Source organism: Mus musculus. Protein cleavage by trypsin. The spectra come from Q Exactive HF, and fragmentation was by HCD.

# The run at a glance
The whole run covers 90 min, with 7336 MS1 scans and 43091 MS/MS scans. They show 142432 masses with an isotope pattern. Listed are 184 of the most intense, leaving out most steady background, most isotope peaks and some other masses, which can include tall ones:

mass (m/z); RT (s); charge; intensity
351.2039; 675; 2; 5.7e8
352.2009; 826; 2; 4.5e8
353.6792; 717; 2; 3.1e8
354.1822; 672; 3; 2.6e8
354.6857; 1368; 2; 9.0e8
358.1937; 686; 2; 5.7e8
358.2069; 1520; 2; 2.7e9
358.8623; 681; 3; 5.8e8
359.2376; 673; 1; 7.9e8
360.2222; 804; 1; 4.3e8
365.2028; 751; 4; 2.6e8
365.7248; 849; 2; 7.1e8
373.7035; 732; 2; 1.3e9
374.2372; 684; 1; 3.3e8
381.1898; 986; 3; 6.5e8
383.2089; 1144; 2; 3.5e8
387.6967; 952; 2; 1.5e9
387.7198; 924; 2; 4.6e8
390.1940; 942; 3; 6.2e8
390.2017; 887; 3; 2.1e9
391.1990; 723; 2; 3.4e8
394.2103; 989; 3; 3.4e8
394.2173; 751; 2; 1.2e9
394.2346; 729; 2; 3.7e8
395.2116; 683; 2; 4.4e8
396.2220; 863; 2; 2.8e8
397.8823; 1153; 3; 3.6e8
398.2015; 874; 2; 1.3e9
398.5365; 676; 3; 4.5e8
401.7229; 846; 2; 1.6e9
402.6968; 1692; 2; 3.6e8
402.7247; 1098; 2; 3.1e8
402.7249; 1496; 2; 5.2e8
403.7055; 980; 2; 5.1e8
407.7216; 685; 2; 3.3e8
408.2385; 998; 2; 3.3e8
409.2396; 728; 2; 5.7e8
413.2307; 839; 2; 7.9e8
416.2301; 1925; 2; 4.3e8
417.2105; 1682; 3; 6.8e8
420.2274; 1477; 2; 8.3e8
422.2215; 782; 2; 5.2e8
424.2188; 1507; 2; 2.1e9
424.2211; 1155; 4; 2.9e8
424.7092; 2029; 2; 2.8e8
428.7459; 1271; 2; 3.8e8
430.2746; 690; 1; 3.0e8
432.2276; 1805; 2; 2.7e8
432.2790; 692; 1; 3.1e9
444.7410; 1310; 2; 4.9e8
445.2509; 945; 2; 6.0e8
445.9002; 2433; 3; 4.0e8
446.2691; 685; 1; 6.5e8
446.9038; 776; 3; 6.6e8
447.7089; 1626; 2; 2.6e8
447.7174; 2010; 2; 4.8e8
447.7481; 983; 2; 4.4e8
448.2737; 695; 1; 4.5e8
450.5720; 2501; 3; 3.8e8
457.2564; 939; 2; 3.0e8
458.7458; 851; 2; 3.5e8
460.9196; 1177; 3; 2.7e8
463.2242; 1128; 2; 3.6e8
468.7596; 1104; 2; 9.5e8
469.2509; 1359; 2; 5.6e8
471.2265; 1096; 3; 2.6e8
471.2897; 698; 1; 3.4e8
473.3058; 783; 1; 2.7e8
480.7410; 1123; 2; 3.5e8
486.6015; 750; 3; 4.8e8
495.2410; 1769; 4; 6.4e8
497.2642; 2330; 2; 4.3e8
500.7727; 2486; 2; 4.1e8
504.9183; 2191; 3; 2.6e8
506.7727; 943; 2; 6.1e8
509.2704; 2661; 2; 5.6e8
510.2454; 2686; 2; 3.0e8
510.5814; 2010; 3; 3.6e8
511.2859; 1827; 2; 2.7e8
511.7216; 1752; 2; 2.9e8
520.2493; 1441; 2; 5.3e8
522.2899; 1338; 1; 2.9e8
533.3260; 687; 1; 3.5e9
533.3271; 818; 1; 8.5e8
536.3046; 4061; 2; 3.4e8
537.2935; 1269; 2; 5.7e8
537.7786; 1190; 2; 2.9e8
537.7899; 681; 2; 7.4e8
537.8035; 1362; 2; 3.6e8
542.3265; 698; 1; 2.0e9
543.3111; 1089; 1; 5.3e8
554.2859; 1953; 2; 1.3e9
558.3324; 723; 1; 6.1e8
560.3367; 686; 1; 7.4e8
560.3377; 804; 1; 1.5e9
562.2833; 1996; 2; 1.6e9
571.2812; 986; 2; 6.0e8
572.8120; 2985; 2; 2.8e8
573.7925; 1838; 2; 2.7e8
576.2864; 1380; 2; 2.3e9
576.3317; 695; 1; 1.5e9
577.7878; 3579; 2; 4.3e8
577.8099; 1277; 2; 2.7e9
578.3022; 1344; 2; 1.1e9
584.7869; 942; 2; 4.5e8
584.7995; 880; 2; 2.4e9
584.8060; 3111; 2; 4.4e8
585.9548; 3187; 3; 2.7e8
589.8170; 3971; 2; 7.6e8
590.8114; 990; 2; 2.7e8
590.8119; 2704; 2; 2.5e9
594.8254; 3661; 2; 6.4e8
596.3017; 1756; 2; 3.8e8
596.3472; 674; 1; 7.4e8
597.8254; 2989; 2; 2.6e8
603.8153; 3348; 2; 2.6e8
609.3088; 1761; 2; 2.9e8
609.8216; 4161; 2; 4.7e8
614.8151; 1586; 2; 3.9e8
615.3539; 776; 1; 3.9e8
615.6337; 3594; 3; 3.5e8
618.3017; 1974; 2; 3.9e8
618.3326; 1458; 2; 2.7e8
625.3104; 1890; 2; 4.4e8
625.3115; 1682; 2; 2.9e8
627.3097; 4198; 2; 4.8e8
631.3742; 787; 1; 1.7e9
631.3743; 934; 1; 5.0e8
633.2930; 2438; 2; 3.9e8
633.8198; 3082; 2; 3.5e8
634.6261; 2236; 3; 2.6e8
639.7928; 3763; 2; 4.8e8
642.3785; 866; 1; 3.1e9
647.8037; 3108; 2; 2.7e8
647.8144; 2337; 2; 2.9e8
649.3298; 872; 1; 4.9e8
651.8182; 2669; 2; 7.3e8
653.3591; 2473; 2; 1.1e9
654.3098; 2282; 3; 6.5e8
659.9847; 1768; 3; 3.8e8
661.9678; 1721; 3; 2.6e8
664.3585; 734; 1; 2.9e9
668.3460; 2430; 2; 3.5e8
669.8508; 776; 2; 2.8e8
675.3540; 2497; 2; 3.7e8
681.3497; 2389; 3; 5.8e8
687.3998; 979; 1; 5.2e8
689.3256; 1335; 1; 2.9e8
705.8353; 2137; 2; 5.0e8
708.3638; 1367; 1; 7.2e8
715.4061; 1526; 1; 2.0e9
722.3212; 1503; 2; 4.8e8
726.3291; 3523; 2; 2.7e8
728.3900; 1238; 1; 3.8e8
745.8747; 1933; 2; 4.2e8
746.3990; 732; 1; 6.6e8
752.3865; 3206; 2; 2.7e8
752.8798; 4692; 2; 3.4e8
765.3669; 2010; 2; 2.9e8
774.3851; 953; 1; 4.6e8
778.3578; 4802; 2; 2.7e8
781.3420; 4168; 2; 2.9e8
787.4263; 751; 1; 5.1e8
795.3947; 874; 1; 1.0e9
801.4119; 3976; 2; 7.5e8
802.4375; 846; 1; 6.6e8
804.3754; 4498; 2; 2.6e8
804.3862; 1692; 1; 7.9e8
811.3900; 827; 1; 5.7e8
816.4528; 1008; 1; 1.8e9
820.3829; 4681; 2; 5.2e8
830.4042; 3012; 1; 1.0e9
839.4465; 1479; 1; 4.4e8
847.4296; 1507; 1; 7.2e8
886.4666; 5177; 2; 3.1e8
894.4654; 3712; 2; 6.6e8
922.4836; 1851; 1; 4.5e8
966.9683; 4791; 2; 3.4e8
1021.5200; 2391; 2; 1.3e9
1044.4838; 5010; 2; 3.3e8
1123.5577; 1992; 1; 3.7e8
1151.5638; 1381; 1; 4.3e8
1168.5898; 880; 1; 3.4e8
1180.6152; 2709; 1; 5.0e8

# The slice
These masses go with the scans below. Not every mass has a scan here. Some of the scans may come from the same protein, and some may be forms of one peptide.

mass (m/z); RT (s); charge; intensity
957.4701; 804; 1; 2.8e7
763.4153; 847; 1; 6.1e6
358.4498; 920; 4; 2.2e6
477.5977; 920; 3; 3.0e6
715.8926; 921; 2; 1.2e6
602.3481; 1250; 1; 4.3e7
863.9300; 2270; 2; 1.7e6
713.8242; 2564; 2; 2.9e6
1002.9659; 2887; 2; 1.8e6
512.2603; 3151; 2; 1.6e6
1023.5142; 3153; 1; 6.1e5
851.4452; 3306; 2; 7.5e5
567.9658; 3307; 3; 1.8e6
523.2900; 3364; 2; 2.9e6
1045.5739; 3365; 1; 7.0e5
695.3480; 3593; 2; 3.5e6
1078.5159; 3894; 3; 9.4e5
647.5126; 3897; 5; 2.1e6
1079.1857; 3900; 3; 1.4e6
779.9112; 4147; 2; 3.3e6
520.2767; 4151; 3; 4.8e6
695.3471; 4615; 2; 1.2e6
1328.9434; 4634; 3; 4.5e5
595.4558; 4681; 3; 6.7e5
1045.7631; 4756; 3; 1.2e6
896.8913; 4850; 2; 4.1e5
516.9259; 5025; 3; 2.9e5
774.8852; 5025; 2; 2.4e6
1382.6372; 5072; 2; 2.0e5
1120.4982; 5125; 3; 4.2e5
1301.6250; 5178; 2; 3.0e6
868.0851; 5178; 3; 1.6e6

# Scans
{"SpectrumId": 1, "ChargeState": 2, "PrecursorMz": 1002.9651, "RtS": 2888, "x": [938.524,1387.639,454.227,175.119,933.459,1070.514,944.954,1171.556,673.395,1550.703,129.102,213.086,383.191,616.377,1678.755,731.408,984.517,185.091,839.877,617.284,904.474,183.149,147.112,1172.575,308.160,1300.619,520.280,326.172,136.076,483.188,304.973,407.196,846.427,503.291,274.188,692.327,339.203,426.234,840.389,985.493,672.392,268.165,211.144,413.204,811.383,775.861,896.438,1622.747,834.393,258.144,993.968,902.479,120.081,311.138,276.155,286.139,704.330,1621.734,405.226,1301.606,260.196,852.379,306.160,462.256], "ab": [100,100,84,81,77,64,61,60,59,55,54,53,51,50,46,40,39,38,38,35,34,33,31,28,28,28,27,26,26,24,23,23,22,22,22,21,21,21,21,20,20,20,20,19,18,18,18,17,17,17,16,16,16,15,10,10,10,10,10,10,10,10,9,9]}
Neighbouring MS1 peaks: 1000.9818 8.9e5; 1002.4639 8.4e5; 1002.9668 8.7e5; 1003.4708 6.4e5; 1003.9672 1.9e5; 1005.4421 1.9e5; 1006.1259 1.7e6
Labelled peaks:
mz,ion
175.12,y1
274.19,y2
503.29,y4
616.38,y5
731.41,y6
846.43,y7
933.46,y8
1070.51,y9
1171.56,y10
1300.62,y11
1387.64,y12
1550.70,y13
775.86,y13²⁺
1621.73,y14
811.38,y14²⁺
1678.76,y15
839.88,y15²⁺
896.44,y16²⁺
944.95,y17²⁺
213.09,b2
326.17,b3
383.19,b4
454.23,b5
617.28,b6
704.33,b7
308.16,b3-H2O
185.09,a2
426.23,a5
993.97,parent-NH3²⁺
183.15,int(PL-CO)
211.14,int(PL)
268.17,int(PLG)
339.20,int(PLGA)
136.08,imm Y
1622.75,y14 M+1
Putative IDs:
- DPLGAYSETHSDDITQVR with an M+1 precursor (99%)

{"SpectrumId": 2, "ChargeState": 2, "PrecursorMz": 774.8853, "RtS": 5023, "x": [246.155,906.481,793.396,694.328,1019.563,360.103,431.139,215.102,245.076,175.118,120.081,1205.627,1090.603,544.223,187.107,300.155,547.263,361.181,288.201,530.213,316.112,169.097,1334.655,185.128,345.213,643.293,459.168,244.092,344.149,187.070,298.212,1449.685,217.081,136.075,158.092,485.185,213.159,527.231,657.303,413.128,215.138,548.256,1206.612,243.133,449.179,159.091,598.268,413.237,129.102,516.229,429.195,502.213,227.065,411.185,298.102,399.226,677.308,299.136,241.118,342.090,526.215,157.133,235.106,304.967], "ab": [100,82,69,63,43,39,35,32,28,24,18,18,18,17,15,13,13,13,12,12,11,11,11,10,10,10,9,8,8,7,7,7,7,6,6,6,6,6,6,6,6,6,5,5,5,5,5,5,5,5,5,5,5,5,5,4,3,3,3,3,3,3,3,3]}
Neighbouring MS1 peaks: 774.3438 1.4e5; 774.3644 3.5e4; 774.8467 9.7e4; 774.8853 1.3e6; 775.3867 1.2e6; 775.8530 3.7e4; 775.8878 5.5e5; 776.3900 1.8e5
Labelled peaks:
mz,ion
175.12,y1
246.16,y2
361.18,y3
547.26,y4
694.33,y5
793.40,y6
906.48,y7
1019.56,y8
1090.60,y9
1205.63,y10
1449.69,y12
215.10,b2
344.15,b3
459.17,b4
530.21,b5
643.29,b6
158.09,y1-NH3
677.31,y5-NH3
187.11,a2
502.21,a5
157.13,int(AL-CO)
185.13,int(AL)
187.07,int(DA)
213.16,int(LV)
217.08,int(DE-CO)
227.07,int(DE-H2O)
245.08,int(DE)
298.10,int(EDA-H2O)
298.21,int(ALL)
300.16,int(DAL)
316.11,int(EDA)
342.09,int(DED-H2O)
360.10,int(DED)
413.24,int(DALL)
429.20,int(EDAL)
431.14,int(DEDA)
449.18,int(FWD)
120.08,imm F
159.09,imm W
Putative IDs:
- VDEDALLVFWDAR (99%)

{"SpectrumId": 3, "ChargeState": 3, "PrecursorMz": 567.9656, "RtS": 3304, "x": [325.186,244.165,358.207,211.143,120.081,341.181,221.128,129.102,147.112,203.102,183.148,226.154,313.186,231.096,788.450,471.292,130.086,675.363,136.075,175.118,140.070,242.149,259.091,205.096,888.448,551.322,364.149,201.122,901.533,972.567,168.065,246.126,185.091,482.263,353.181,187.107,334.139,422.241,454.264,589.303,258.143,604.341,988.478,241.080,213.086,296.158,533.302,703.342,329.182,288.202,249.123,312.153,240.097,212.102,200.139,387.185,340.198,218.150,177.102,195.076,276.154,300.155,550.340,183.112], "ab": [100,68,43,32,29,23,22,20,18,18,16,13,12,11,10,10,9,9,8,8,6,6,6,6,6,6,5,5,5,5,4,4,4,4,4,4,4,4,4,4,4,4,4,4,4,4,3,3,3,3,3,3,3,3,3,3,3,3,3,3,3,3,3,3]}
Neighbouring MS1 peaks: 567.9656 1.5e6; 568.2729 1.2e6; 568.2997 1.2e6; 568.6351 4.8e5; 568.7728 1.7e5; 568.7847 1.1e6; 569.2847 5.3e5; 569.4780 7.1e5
Labelled peaks:
mz,ion
147.11,y1
276.15,y2
203.10,y3²⁺
675.36,y6
788.45,y7
901.53,y8
972.57,y9
231.10,b2
129.10,y1-H2O
130.09,y1-NH3
258.14,y2-H2O
387.19,y3-H2O
329.18,y6-H2O²⁺
213.09,b2-H2O
Putative IDs:
- TEEELQAILAAKEEK (99%)

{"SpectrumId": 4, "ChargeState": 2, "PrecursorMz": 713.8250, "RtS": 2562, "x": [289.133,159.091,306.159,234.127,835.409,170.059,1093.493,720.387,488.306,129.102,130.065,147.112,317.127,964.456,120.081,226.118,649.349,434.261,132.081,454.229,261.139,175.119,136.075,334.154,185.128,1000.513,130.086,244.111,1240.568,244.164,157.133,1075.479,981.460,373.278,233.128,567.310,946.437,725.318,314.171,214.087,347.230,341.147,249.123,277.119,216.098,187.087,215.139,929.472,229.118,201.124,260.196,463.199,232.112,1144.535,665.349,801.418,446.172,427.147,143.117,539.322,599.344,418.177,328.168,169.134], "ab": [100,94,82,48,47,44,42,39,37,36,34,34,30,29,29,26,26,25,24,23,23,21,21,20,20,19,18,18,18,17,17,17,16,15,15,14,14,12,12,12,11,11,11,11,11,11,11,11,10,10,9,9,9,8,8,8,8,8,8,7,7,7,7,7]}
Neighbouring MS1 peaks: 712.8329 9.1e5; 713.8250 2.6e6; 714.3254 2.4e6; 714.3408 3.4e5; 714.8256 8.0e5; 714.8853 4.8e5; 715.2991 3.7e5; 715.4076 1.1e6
Labelled peaks:
mz,ion
147.11,y1
347.23,y3
434.26,y4
649.35,y6
720.39,y7
835.41,y8
964.46,y9
1093.49,y10
1240.57,y11
334.15,b2
463.20,b3
129.10,y1-H2O
130.09,y1-NH3
946.44,y9-H2O
1075.48,y10-H2O
306.16,a2
120.08,imm F
159.09,imm W
Putative IDs:
- WFEEN(deam)ASQSTVK (99%)

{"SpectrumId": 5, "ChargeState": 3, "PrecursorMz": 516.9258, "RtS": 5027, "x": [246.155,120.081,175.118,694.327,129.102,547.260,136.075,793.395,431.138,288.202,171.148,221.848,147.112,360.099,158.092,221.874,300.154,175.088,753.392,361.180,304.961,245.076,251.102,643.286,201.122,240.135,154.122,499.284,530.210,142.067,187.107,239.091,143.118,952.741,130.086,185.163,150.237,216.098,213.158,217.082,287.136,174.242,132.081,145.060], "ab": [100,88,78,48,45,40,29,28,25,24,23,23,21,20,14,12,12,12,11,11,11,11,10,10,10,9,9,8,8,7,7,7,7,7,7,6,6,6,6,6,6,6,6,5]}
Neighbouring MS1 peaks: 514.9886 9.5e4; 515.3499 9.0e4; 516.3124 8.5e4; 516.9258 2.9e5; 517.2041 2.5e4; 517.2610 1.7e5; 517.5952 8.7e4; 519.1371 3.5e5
Same neutral mass as scan 2, at another charge and at about the same time. Shared peaks include that scan's b5, b6, y1, y2, y3, y4, y5 and y6.
Labelled peaks:
mz,ion
175.12,y1
246.16,y2
361.18,y3
547.26,y4
694.33,y5
793.40,y6
530.21,b5
643.29,b6
158.09,y1-NH3
187.11,a2
185.16,int(LV-CO)
213.16,int(LV)
217.08,int(DE-CO)
245.08,int(DE)
300.15,int(DAL)
360.10,int(DED)
431.14,int(DEDA)
120.08,imm F
Putative IDs:
- VDEDALLVFWDAR (99%)

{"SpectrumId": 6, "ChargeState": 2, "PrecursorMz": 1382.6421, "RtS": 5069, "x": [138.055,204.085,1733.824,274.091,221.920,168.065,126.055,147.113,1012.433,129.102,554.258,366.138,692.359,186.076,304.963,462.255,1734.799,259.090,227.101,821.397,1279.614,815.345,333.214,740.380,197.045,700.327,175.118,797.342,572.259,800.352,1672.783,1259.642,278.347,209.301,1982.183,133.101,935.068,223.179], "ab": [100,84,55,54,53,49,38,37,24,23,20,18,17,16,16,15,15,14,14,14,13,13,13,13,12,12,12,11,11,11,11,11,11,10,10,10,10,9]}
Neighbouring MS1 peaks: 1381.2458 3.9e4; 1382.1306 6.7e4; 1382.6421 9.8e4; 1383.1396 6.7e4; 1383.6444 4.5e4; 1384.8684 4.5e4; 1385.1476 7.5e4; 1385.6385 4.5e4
Labelled peaks:
mz,ion
147.11,y1
333.21,y3
462.26,y4
692.36,y6
821.40,y7
1279.61,y11
1733.82,y15
572.26,b5
700.33,b6
815.35,b7
129.10,y1-H2O
554.26,b5-H2O
797.34,b7-H2O
1012.43,b9-H2O
Putative IDs:
- EGEKQQDSQPEEVMDVLEMVESVK with an M+1 precursor (90%)

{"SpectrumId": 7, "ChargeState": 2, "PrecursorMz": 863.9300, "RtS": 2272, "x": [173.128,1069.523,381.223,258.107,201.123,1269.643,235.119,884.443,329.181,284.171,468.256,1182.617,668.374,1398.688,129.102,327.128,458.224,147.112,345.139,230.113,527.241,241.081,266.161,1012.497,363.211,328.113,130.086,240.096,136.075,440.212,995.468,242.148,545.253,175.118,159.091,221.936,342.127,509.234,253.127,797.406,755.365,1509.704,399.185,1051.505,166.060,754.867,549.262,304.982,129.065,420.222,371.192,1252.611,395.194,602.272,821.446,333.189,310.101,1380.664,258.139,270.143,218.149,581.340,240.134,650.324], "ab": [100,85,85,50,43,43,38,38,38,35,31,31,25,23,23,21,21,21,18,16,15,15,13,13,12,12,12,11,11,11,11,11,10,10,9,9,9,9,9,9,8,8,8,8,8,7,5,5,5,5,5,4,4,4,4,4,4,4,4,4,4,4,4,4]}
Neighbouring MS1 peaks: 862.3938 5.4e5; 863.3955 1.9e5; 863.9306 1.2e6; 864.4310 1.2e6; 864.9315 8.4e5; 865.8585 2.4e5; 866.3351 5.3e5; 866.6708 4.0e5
Labelled peaks:
mz,ion
147.11,y1
284.17,y2
381.22,y3
468.26,y4
581.34,y5
668.37,y6
797.41,y7
884.44,y8
1012.50,y9
1069.52,y10
1182.62,y11
1269.64,y12
1398.69,y13
201.12,b2
329.18,b3
458.22,b4
545.25,b5
129.10,y1-H2O
130.09,y1-NH3
266.16,y2-H2O
363.21,y3-H2O
995.47,y9-NH3
1051.51,y10-H2O
1252.61,y12-NH3
1380.66,y13-H2O
1509.70,y14-NH3
754.87,y14-H2O²⁺
755.37,y14-NH3²⁺
440.21,b4-H2O
527.24,b5-H2O
173.13,a2
230.11,int(QE-CO)
235.12,int(PH)
240.10,int(QE-H2O)
242.15,int(IQ)
258.11,int(QE)
327.13,int(QES-H2O)
345.14,int(QES)
371.19,int(IQE)
Putative IDs:
- SIQESLGQSESLSPHK (99%)

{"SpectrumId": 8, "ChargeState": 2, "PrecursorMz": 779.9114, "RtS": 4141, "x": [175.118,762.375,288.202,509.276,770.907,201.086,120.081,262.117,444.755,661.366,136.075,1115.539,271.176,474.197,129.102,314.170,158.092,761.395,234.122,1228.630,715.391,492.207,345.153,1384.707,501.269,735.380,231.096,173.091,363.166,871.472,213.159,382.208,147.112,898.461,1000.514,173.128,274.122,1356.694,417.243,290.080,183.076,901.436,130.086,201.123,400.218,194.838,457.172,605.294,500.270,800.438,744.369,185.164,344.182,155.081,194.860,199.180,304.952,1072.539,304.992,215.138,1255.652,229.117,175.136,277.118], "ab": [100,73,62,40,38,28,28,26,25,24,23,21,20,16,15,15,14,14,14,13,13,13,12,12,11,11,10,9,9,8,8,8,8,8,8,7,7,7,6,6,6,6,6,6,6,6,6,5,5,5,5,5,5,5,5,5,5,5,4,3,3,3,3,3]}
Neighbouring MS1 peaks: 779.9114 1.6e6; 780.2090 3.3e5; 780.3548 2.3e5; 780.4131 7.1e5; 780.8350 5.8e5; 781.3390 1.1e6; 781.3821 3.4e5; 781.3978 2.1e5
Labelled peaks:
mz,ion
175.12,y1
661.37,y5
444.76,y7²⁺
509.28,y8²⁺
715.39,y12²⁺
201.09,b2
314.17,b3
898.46,b8
1384.71,b12
158.09,y1-NH3
800.44,y6-NH3
871.47,y7-NH3
1000.51,y8-NH3
500.27,y8-H2O²⁺
1115.54,y9-NH3
1228.63,y10-NH3
183.08,b2-H2O
173.09,a2
770.91,parent-H2O²⁺
201.12,int(LD-CO)
229.12,int(LD)
277.12,int(FE)
120.08,imm F
Putative IDs:
- EALLDEARPLFER (95%)

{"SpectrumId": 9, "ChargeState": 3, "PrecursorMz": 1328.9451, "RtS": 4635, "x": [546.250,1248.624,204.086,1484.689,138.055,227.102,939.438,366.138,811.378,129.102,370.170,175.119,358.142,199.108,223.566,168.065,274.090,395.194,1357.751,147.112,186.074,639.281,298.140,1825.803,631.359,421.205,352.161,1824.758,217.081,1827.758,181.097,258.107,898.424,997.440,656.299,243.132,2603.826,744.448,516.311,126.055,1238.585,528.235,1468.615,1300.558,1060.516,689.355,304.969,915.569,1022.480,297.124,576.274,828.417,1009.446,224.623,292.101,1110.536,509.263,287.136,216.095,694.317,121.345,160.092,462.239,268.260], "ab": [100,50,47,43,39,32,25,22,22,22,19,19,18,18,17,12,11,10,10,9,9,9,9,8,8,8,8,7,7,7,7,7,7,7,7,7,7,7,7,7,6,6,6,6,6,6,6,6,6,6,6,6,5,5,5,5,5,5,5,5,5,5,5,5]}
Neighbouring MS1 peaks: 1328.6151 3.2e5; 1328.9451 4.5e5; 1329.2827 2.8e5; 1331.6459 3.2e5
Labelled peaks:
mz,ion
546.25,y6
1484.69,y15
462.24,b4
576.27,b5
689.36,b6
1060.52,b9
287.14,y3-H2O
528.24,y6-H2O
656.30,y7-H2O
898.42,y9-H2O
1825.80,b17-NH3
298.14,int(PAE)
358.14,int(MPE)
370.17,int(QPGS)
395.19,int(PPAE)
421.21,int(PPPE)
639.28,int(PPPESM)
Putative IDs:
- LYQGNLLEESGPPPESMPEMPTTPPAESSIEQPGSQSA with an M+2 precursor (60%)
- other (40%)

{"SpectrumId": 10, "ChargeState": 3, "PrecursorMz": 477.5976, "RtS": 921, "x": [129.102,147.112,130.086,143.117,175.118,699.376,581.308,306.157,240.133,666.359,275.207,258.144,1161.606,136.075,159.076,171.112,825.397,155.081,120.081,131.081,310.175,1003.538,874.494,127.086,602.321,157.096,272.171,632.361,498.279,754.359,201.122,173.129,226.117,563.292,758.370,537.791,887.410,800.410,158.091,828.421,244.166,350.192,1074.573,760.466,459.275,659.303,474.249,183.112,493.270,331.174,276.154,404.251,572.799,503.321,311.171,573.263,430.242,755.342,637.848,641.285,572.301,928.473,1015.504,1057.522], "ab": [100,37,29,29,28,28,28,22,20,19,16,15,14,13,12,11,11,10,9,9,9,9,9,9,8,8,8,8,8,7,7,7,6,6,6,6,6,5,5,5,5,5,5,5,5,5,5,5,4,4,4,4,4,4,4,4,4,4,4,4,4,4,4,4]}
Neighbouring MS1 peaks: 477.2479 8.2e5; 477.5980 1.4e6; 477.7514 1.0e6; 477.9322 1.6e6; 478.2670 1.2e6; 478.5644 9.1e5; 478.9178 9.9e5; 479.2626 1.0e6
Labelled peaks:
mz,ion
147.11,y1
275.21,y2
404.25,y3
503.32,y4
632.36,y5
874.49,y7
1003.54,y8
1074.57,y9
537.79,y9²⁺
1161.61,y10
581.31,y10²⁺
637.85,y11²⁺
666.36,y12²⁺
157.10,b2
928.47,b9
130.09,y1-NH3
493.27,y8-H2O²⁺
572.30,y10-H2O²⁺
572.80,y10-NH3²⁺
129.10,a2
131.08,int(SA-CO)
143.12,int(GI-CO)
159.08,int(SA)
171.11,int(GI)
173.13,int(IS-CO)
183.11,int(IS-H2O)
201.12,int(IS)
240.13,int(KE-H2O)
258.14,int(KE)
Putative IDs:
- VGISAENKEVEKK (99%)

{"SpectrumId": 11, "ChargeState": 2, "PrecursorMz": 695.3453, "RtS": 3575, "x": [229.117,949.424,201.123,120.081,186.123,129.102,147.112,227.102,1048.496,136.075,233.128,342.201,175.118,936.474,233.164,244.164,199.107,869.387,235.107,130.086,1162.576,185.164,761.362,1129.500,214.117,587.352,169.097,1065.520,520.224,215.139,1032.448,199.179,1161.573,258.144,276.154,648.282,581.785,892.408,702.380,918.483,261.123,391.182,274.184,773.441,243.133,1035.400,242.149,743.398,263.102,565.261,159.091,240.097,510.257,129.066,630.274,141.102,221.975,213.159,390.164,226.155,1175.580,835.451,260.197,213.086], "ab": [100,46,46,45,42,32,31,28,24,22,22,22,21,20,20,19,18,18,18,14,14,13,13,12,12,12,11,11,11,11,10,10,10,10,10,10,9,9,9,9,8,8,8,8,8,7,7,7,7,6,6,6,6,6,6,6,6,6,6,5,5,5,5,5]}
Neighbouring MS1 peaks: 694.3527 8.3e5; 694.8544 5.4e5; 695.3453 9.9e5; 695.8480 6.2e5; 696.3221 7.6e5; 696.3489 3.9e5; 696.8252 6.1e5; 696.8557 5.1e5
Labelled peaks:
mz,ion
147.11,y1
276.15,y2
391.18,y3
520.22,y4
648.28,y5
761.36,y6
892.41,y7
949.42,y8
1048.50,y9
1161.57,y10
229.12,b2
342.20,b3
129.10,y1-H2O
130.09,y1-NH3
258.14,y2-H2O
630.27,y5-H2O
201.12,a2
1162.58,y10 M+1
Putative IDs:
- VEIVGMLQEDEK (99%)

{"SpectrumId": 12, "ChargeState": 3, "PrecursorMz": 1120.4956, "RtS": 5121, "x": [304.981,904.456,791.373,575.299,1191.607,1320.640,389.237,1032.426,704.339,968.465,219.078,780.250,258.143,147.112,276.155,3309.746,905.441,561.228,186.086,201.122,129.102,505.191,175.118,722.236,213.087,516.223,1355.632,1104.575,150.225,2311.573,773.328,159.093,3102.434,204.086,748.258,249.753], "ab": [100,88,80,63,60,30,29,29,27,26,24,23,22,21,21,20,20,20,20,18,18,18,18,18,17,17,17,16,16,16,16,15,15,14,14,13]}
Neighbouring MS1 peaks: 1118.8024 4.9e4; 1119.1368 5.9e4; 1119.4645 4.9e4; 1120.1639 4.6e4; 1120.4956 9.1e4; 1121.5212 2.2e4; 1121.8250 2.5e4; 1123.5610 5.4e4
Labelled peaks:
mz,ion
147.11,y1
276.16,y2
389.24,y3
575.30,y5
704.34,y6
791.37,y7
904.46,y8
1104.58,y10
1191.61,y11
1320.64,y12
186.09,b2
561.23,b5
1032.43,b9
129.10,y1-H2O
258.14,y2-H2O
201.12,int(SI)
213.09,int(PD)
219.08,int(SM)
505.19,int(PDYE)
Putative IDs:
- ANPDYENEVEASMDMDLLESSIISEGEIEK with an M+2 precursor (90%)

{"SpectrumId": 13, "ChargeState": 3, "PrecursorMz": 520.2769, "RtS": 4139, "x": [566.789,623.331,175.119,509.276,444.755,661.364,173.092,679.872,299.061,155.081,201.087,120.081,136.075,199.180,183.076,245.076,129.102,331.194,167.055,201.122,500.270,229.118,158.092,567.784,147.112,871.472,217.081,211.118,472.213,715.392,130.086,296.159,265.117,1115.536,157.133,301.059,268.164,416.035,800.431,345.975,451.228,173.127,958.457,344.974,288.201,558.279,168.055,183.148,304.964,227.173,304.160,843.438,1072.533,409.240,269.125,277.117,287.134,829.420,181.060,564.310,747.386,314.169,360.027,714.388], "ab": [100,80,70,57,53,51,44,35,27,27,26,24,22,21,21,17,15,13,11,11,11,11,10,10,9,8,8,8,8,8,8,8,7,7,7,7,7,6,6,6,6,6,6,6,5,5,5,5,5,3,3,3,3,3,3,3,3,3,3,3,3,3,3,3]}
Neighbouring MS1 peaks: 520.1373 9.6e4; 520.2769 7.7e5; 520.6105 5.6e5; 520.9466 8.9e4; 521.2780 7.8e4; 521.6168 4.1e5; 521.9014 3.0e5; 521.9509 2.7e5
Same neutral mass as scan 8, at another charge and at about the same time. Shared peaks include scan 8's b2, b3, y1, y5, y7²⁺, y8²⁺ and y12²⁺.
Labelled peaks:
mz,ion
175.12,y1
304.16,y2
451.23,y3
564.31,y4
661.36,y5
409.24,y6²⁺
444.76,y7²⁺
509.28,y8²⁺
566.79,y9²⁺
623.33,y10²⁺
679.87,y11²⁺
715.39,y12²⁺
201.09,b2
314.17,b3
158.09,y1-NH3
287.13,y2-NH3
871.47,y7-NH3
500.27,y8-H2O²⁺
1115.54,y9-NH3
558.28,y9-NH3²⁺
183.08,b2-H2O
296.16,b3-H2O
173.09,a2
199.18,int(LL-CO)
201.12,int(LD-CO)
217.08,int(DE-CO)
227.17,int(LL)
229.12,int(LD)
245.08,int(DE)
277.12,int(FE)
472.21,int(DEAR)
120.08,imm F
Putative IDs:
- EALLDEARPLFER (99%)

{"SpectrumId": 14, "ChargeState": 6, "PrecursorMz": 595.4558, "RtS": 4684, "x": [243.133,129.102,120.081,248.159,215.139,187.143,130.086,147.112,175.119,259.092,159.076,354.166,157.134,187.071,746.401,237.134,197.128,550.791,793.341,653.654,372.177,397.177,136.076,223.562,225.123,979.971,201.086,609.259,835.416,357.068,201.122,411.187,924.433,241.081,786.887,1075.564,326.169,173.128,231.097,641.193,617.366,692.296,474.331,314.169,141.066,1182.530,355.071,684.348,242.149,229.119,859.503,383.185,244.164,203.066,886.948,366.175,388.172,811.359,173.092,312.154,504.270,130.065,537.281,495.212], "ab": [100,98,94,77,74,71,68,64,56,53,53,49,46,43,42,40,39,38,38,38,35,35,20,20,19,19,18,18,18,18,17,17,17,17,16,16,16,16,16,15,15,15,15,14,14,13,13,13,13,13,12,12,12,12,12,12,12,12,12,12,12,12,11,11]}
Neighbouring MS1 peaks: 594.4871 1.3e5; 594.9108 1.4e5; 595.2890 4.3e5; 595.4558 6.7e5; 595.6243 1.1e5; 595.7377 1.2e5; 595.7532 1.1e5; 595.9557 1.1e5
Labelled peaks:
mz,ion
147.11,y1
248.16,y2
474.33,y4
835.42,y7
550.79,y9²⁺
786.89,y14²⁺
886.95,y16²⁺
979.97,y18²⁺
653.65,y18³⁺
237.13,b2
366.18,b3
495.21,b4
609.26,b5
811.36,b7
924.43,b8
1182.53,b10
129.10,y1-H2O
130.09,y1-NH3
692.30,b6-H2O
793.34,b7-H2O
397.18,b7-H2O²⁺
242.15,int(ALG)
314.17,int(LEA)
354.17,int(IEE-H2O)
372.18,int(IEE)
Putative IDs:
- VHEENTTIEELEALGESLGKGDDHKDMDIITK with an M+1 precursor (90%)

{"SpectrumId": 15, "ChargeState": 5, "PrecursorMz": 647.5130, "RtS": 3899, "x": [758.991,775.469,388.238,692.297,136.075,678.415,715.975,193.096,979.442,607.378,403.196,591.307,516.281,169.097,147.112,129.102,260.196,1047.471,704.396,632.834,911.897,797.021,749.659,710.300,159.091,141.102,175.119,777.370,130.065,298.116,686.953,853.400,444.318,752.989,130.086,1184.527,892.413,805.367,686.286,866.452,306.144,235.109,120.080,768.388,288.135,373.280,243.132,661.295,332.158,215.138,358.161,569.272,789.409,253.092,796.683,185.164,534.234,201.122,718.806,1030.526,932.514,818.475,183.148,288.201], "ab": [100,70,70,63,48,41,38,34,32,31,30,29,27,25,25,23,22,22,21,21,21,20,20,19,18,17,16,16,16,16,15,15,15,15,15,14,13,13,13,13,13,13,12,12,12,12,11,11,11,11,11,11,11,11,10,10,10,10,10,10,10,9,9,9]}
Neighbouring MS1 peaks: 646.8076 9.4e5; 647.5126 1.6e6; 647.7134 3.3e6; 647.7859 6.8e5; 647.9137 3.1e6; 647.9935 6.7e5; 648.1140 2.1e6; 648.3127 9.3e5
Labelled peaks:
mz,ion
147.11,y1
260.20,y2
373.28,y3
444.32,y4
607.38,y5
678.42,y6
775.47,y7
388.24,y7²⁺
1047.47,b8
1184.53,b9
661.30,b10²⁺
718.81,b11²⁺
911.90,b15²⁺
692.30,b17³⁺
715.98,b18³⁺
758.99,b19³⁺
796.68,b20³⁺
129.10,y1-H2O
130.09,y1-NH3
710.30,b11-NH3²⁺
141.10,int(AP-CO)
169.10,int(AP)
215.14,int(EL-CO)
243.13,int(EL)
253.09,int(HD)
306.14,int(AYA)
332.16,int(PAY)
403.20,int(APAY)
516.28,int(PAYAL)
120.08,imm F
136.08,imm Y
797.02,b20³⁺ M+1
Putative IDs:
- QFRDEELEHHDTGLDHDAELAPAYALLK (99%)

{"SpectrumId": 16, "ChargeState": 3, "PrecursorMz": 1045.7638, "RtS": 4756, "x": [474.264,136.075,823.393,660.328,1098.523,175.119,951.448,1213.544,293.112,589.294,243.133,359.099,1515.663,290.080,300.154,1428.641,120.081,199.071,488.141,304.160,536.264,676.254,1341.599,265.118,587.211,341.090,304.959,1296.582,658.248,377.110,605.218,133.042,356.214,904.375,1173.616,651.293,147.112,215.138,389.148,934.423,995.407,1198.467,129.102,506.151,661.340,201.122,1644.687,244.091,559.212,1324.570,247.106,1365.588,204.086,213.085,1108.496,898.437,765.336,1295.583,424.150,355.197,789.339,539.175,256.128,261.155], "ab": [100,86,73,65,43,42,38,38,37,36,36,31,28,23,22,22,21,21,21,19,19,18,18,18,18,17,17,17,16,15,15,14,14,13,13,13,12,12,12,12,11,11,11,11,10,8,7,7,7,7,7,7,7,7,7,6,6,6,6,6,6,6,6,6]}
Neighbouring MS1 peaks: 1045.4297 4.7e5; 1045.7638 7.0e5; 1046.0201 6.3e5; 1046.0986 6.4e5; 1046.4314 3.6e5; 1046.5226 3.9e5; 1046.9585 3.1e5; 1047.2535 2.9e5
Labelled peaks:
mz,ion
175.12,y1
304.16,y2
474.26,y4
589.29,y5
660.33,y6
823.39,y7
951.45,y8
1098.52,y9
1213.54,y10
1341.60,y11
1428.64,y12
1515.66,y13
1644.69,y14
377.11,b3
506.15,b4
605.22,b5
676.25,b6
789.34,b7
904.38,b8
1198.47,b10
934.42,y8-NH3
1324.57,y11-NH3
199.07,b2-H2O
359.10,b3-H2O
488.14,b4-H2O
587.21,b5-H2O
658.25,b6-H2O
215.14,int(LE-CO)
243.13,int(LE)
244.09,int(QD)
265.12,int(YE-CO)
290.08,int(C(cam)E)
293.11,int(YE)
300.15,int(EVA)
389.15,int(C(cam)EV)
424.15,int(MYE)
539.18,int(DMYE)
120.08,imm F
133.04,imm C(cam)
136.08,imm Y
Putative IDs:
- ESC(cam)EVALDMYEYESSQDFQYADGLER with an M+1 precursor (99%)

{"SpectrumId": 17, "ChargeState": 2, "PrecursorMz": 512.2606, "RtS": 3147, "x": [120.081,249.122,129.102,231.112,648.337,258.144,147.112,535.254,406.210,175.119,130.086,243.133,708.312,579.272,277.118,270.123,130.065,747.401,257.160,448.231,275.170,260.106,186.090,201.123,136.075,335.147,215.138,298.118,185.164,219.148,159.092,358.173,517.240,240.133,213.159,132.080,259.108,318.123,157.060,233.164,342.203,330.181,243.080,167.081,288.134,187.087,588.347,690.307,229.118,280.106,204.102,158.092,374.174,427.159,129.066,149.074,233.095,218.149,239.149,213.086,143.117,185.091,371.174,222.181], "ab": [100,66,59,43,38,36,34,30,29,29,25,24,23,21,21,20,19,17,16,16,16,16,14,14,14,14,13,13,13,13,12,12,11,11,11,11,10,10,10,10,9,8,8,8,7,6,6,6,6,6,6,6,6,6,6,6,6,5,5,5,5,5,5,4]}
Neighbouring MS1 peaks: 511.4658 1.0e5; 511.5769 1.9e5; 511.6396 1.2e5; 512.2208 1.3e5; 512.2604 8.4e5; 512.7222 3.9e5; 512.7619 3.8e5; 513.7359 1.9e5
Labelled peaks:
mz,ion
147.11,y1
275.17,y2
406.21,y3
535.25,y4
648.34,y5
747.40,y6
277.12,b2
129.10,y1-H2O
130.09,y1-NH3
257.16,y2-H2O
258.14,y2-NH3
517.24,y4-H2O
259.11,b2-H2O
358.17,b3-H2O
249.12,a2
185.16,int(VL-CO)
213.16,int(VL)
215.14,int(LE-CO)
243.13,int(LE)
260.11,int(MQ)
342.20,int(VLE)
374.17,int(LEM)
120.08,imm F
Putative IDs:
- EFVLEMQK (99%)

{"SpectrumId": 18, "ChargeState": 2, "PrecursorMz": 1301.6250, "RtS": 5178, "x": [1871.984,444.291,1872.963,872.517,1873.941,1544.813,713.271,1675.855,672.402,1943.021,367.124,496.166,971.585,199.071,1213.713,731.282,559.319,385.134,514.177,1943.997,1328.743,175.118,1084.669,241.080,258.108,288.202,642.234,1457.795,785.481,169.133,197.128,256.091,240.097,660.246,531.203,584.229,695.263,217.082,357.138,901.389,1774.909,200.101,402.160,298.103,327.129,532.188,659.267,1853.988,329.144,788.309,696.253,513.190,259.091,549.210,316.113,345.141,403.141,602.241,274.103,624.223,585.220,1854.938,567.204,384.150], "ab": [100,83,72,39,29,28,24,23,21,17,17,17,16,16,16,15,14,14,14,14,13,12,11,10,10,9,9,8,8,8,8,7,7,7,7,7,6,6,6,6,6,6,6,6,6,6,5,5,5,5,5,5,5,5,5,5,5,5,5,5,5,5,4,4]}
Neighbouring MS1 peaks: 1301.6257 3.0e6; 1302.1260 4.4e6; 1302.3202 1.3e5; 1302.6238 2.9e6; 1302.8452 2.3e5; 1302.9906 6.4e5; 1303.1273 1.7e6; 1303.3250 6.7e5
Labelled peaks:
mz,ion
175.12,y1
288.20,y2
444.29,y4
559.32,y5
672.40,y6
785.48,y7
872.52,y8
971.59,y9
1084.67,y10
1213.71,y11
1328.74,y12
1544.81,y14
1675.86,y15
1774.91,y16
1871.98,y17
1943.02,y18
259.09,b2
316.11,b3
403.14,b4
532.19,b5
660.25,b6
731.28,b7
1854.94,y17-NH3
241.08,b2-H2O
298.10,b3-H2O
385.13,b4-H2O
514.18,b5-H2O
642.23,b6-H2O
713.27,b7-H2O
169.13,int(PV-CO)
197.13,int(PV)
199.07,int(SE-H2O)
200.10,int(QA)
217.08,int(SE)
240.10,int(EQ-H2O)
256.09,int(EGS-H2O)
258.11,int(EQ)
274.10,int(EGS)
327.13,int(SEQ-H2O)
329.14,int(EQA)
345.14,int(SEQ)
402.16,int(GSEQ)
659.27,int(PVMSED)
Putative IDs:
- EEGSEQAPVMSEDELVSIIDGVLR (99%)

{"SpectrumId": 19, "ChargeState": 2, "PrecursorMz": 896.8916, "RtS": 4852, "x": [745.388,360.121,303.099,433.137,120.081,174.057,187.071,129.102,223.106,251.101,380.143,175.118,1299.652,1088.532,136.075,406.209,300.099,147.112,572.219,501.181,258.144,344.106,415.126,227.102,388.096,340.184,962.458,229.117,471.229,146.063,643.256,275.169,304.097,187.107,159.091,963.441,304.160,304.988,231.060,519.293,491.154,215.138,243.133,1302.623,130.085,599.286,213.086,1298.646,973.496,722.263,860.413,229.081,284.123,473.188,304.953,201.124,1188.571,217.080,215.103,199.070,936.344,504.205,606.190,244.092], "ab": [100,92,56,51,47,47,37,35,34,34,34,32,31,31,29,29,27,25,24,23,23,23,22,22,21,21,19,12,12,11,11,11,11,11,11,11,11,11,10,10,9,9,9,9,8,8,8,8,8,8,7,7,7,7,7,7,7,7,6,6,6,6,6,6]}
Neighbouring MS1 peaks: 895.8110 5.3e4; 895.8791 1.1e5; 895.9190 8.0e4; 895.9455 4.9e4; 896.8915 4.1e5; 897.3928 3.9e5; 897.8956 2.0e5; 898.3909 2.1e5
Labelled peaks:
mz,ion
147.11,y1
275.17,y2
406.21,y3
519.29,y4
745.39,y6
860.41,y7
973.50,y8
1088.53,y9
1302.62,y11
174.06,b1
303.10,b2
360.12,b3
606.19,b5
129.10,y1-H2O
130.09,y1-NH3
258.14,y2-NH3
146.06,a1
304.10,int(GMD)
340.18,int(PEL)
433.14,int(EGMD)
599.29,int(PELMQ)
Putative IDs:
- (ac)-MEGMDVDLDPELMQK (99%)

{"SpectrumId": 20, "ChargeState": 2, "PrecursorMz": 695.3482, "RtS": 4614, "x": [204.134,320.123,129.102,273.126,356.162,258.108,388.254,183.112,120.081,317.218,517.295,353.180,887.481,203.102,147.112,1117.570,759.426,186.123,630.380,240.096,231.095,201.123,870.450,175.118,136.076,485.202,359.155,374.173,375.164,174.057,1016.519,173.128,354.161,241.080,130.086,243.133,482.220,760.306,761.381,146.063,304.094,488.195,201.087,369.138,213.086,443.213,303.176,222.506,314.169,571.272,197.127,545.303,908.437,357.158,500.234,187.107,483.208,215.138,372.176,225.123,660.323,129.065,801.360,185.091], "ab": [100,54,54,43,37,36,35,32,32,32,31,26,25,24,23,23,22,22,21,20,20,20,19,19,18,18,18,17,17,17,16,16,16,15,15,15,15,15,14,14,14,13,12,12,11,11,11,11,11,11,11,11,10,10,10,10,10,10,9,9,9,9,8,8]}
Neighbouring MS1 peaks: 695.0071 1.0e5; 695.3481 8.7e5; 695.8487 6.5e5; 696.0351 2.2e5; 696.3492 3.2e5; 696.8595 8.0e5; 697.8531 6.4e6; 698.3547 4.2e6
Labelled peaks:
mz,ion
147.11,y1
204.13,y2
317.22,y3
388.25,y4
517.30,y5
630.38,y6
759.43,y7
887.48,y8
1016.52,y9
1117.57,y10
174.06,b1
273.13,b2
374.17,b3
129.10,y1-H2O
130.09,y1-NH3
186.12,y2-H2O
187.11,y2-NH3
870.45,y8-NH3
356.16,b3-H2O
485.20,b4-H2O
146.06,a1
173.13,int(VT-CO)
183.11,int(VT-H2O)
201.09,int(EA)
201.12,int(VT)
203.10,int(TE-CO)
213.09,int(TE-H2O)
215.14,int(EI-CO)
225.12,int(EI-H2O)
231.10,int(TE)
240.10,int(EQ-H2O)
243.13,int(EI)
258.11,int(EQ)
314.17,int(IEA)
359.16,int(TEQ)
372.18,int(EIE)
443.21,int(EIEA)
488.20,int(TEQE)
500.23,int(EQEI)
Putative IDs:
- (ac)-MVTEQEIEAIGK (99%)

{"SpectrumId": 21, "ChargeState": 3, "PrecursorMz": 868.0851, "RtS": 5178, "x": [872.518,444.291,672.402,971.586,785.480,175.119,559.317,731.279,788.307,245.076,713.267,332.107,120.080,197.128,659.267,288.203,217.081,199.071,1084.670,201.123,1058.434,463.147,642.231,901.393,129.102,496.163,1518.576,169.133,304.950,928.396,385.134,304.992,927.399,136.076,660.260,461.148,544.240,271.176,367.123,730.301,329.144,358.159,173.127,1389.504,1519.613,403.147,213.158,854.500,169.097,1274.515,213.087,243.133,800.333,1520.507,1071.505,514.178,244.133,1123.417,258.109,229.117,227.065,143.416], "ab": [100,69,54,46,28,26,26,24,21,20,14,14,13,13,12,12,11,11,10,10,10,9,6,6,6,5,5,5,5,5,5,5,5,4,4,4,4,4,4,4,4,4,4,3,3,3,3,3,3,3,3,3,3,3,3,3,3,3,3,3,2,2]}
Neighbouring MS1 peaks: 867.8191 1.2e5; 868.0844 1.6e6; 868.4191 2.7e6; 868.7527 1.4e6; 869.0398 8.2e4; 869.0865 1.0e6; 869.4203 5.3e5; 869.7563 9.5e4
The same neutral mass as scan 18, at another charge and at about the same time. Shared peaks include scan 18's y2, y4, y5, y6, y7, y8, y9 and y10.
Labelled peaks:
mz,ion
175.12,y1
288.20,y2
444.29,y4
559.32,y5
672.40,y6
785.48,y7
872.52,y8
971.59,y9
1084.67,y10
403.15,b4
731.28,b7
927.40,b9
1058.43,b10
1274.52,b12
1518.58,b14
271.18,y2-NH3
854.50,y8-H2O
385.13,b4-H2O
514.18,b5-H2O
642.23,b6-H2O
713.27,b7-H2O
169.10,int(AP)
169.13,int(PV-CO)
173.13,int(SI-CO)
197.13,int(PV)
199.07,int(SE-H2O)
201.12,int(SI)
213.16,int(LV)
217.08,int(SE)
227.07,int(ED-H2O)
229.12,int(ID)
243.13,int(EL)
245.08,int(ED)
258.11,int(EQ)
329.14,int(EQA)
332.11,int(SED)
358.16,int(DEL)
461.15,int(SEDE)
463.15,int(MSED)
544.24,int(PVMSE)
659.27,int(PVMSED)
928.40,b9 M+1
Putative IDs:
- EEGSEQAPVMSEDELVSIIDGVLR (99%)

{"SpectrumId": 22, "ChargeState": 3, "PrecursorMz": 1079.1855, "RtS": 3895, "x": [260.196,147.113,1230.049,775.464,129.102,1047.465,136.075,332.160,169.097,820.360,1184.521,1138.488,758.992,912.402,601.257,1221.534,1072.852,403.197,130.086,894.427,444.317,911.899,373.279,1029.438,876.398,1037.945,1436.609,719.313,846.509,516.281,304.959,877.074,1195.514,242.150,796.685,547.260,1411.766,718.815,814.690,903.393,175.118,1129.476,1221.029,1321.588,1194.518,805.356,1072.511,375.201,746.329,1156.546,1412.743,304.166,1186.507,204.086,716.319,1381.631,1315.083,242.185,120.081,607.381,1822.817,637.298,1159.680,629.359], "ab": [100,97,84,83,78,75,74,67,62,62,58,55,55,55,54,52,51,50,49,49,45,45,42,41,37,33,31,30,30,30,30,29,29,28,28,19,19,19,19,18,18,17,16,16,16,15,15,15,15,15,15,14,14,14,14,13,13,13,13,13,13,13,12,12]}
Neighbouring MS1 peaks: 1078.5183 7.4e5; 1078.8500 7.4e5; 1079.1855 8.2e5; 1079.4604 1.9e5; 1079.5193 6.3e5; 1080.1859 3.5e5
Labelled peaks:
mz,ion
147.11,y1
260.20,y2
373.28,y3
444.32,y4
607.38,y5
775.46,y7
846.51,y8
1159.68,y11
1411.77,y13
547.26,b4
805.36,b6
1047.47,b8
1184.52,b9
1321.59,b10
1436.61,b11
718.82,b11²⁺
1822.82,b15
911.90,b15²⁺
1037.95,b17²⁺
1194.52,b20²⁺
1230.05,b21²⁺
129.10,y1-H2O
130.09,y1-NH3
242.19,y2-H2O
903.39,b15-NH3²⁺
1029.44,b17-NH3²⁺
1129.48,b19-NH3²⁺
1221.03,b21-H2O²⁺
1221.53,b21-NH3²⁺
1072.51,parent-H2O³⁺
1072.85,parent-NH3³⁺
169.10,int(AP)
332.16,int(PAY)
403.20,int(APAY)
516.28,int(PAYAL)
629.36,int(PAYALL)
120.08,imm F
136.08,imm Y
719.31,b11²⁺ M+1
912.40,b15²⁺ M+1
Putative IDs:
- QFRDEELEHHDTGLDHDAELAPAYALLK with an M+2 precursor (99%)

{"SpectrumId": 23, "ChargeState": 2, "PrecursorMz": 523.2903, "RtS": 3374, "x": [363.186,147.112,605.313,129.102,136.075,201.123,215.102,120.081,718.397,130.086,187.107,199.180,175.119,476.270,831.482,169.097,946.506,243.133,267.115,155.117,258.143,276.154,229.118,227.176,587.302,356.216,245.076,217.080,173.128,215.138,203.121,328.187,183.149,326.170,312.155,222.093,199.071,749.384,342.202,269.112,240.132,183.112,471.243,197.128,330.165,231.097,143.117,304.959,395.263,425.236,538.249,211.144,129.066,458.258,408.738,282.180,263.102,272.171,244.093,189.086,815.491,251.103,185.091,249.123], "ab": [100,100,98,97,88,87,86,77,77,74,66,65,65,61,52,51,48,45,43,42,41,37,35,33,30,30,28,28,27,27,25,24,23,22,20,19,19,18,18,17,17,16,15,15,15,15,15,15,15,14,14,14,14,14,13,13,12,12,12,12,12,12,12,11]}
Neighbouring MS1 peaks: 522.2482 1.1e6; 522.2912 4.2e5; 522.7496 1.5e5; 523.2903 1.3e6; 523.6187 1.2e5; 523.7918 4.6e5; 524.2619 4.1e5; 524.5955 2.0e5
Labelled peaks:
mz,ion
147.11,y1
276.15,y2
363.19,y3
476.27,y4
605.31,y5
718.40,y6
831.48,y7
946.51,y8
215.10,b2
328.19,b3
129.10,y1-H2O
130.09,y1-NH3
258.14,y2-H2O
458.26,y4-H2O
587.30,y5-H2O
187.11,a2
173.13,int(LS-CO)
183.11,int(LS-H2O)
189.09,int(SE-CO)
199.07,int(SE-H2O)
199.18,int(LI-CO)
201.12,int(LS)
215.14,int(IE-CO)
217.08,int(SE)
227.18,int(LI)
229.12,int(DL)
243.13,int(IE)
312.16,int(ELS-H2O)
330.17,int(ELS)
342.20,int(DLI)
356.22,int(LIE)
471.24,int(DLIE)
Putative IDs:
- VDLIELSEK (99%)

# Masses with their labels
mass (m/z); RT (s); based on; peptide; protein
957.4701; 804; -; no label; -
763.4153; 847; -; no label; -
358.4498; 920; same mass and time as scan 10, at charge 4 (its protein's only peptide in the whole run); VGISAENKEVEKK; Psme3ip1 (rests on one peptide)
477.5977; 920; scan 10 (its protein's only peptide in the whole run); VGISAENKEVEKK; Psme3ip1 (rests on one peptide)
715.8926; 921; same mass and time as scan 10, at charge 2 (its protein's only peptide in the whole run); VGISAENKEVEKK; Psme3ip1 (rests on one peptide)
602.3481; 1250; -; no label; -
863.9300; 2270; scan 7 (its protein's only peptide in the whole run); SIQESLGQSESLSPHK; Chchd1 (rests on one peptide)
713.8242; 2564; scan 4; WFEEN(deam)ASQSTVK; Ilf2
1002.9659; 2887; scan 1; DPLGAYSETHSDDITQVR with an M+1 precursor; Wdr89
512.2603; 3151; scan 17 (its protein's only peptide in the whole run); EFVLEMQK; Pxdn (rests on one peptide)
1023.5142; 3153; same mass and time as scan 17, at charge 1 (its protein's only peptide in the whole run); EFVLEMQK; Pxdn (rests on one peptide)
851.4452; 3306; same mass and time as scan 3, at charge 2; TEEELQAILAAKEEK; Ppan
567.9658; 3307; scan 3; TEEELQAILAAKEEK; Ppan
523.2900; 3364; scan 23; VDLIELSEK; Virma
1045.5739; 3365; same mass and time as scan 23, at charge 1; VDLIELSEK; Virma
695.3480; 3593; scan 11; VEIVGMLQEDEK; Ppp4r3a
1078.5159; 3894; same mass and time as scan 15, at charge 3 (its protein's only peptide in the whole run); QFRDEELEHHDTGLDHDAELAPAYALLK; Coq7 (rests on one peptide)
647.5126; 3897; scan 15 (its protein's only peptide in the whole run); QFRDEELEHHDTGLDHDAELAPAYALLK; Coq7 (rests on one peptide)
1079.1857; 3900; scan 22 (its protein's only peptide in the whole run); QFRDEELEHHDTGLDHDAELAPAYALLK with an M+2 precursor; Coq7 (rests on one peptide)
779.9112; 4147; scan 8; EALLDEARPLFER; Dohh
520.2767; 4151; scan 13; EALLDEARPLFER; Dohh
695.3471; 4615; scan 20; (ac)-MVTEQEIEAIGK; Dohh
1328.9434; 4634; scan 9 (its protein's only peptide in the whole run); LYQGNLLEESGPPPESMPEMPTTPPAESSIEQPGSQSA with an M+2 precursor (uncertain); Mrps18b, if the peptide is right (rests on one peptide)
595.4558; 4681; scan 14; VHEENTTIEELEALGESLGKGDDHKDMDIITK with an M+1 precursor; Prpf18
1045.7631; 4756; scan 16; ESC(cam)EVALDMYEYESSQDFQYADGLER with an M+1 precursor; Dohh
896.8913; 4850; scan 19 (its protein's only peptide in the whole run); (ac)-MEGMDVDLDPELMQK; Ilrun (rests on one peptide)
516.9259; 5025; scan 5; VDEDALLVFWDAR; Wdr89
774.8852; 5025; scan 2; VDEDALLVFWDAR; Wdr89
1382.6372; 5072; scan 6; EGEKQQDSQPEEVMDVLEMVESVK with an M+1 precursor; Pnn
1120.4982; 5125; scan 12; ANPDYENEVEASMDMDLLESSIISEGEIEK with an M+2 precursor; Virma
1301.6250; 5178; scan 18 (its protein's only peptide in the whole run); EEGSEQAPVMSEDELVSIIDGVLR; Mcfd2 (rests on one peptide)
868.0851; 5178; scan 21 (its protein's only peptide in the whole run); EEGSEQAPVMSEDELVSIIDGVLR; Mcfd2 (rests on one peptide)

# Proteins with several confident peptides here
- Scans 1, 2 and 5: 2 peptides of WD repeat-containing protein 89 (Wdr89, Q9D0R9). These scans cover residues 137-149 and 159-176 of its 386 residues.
- Scans 8, 13, 16 and 20: 3 peptides of Deoxyhypusine hydroxylase (Dohh, Q99LN9). These scans cover residues 1-12, 164-176 and 272-297 of its 302 residues.
- Scans 12 and 23: 2 peptides of Protein virilizer homolog (Virma, A2AIV2). These scans cover residues 597-626 and 1549-1557 of its 1811 residues.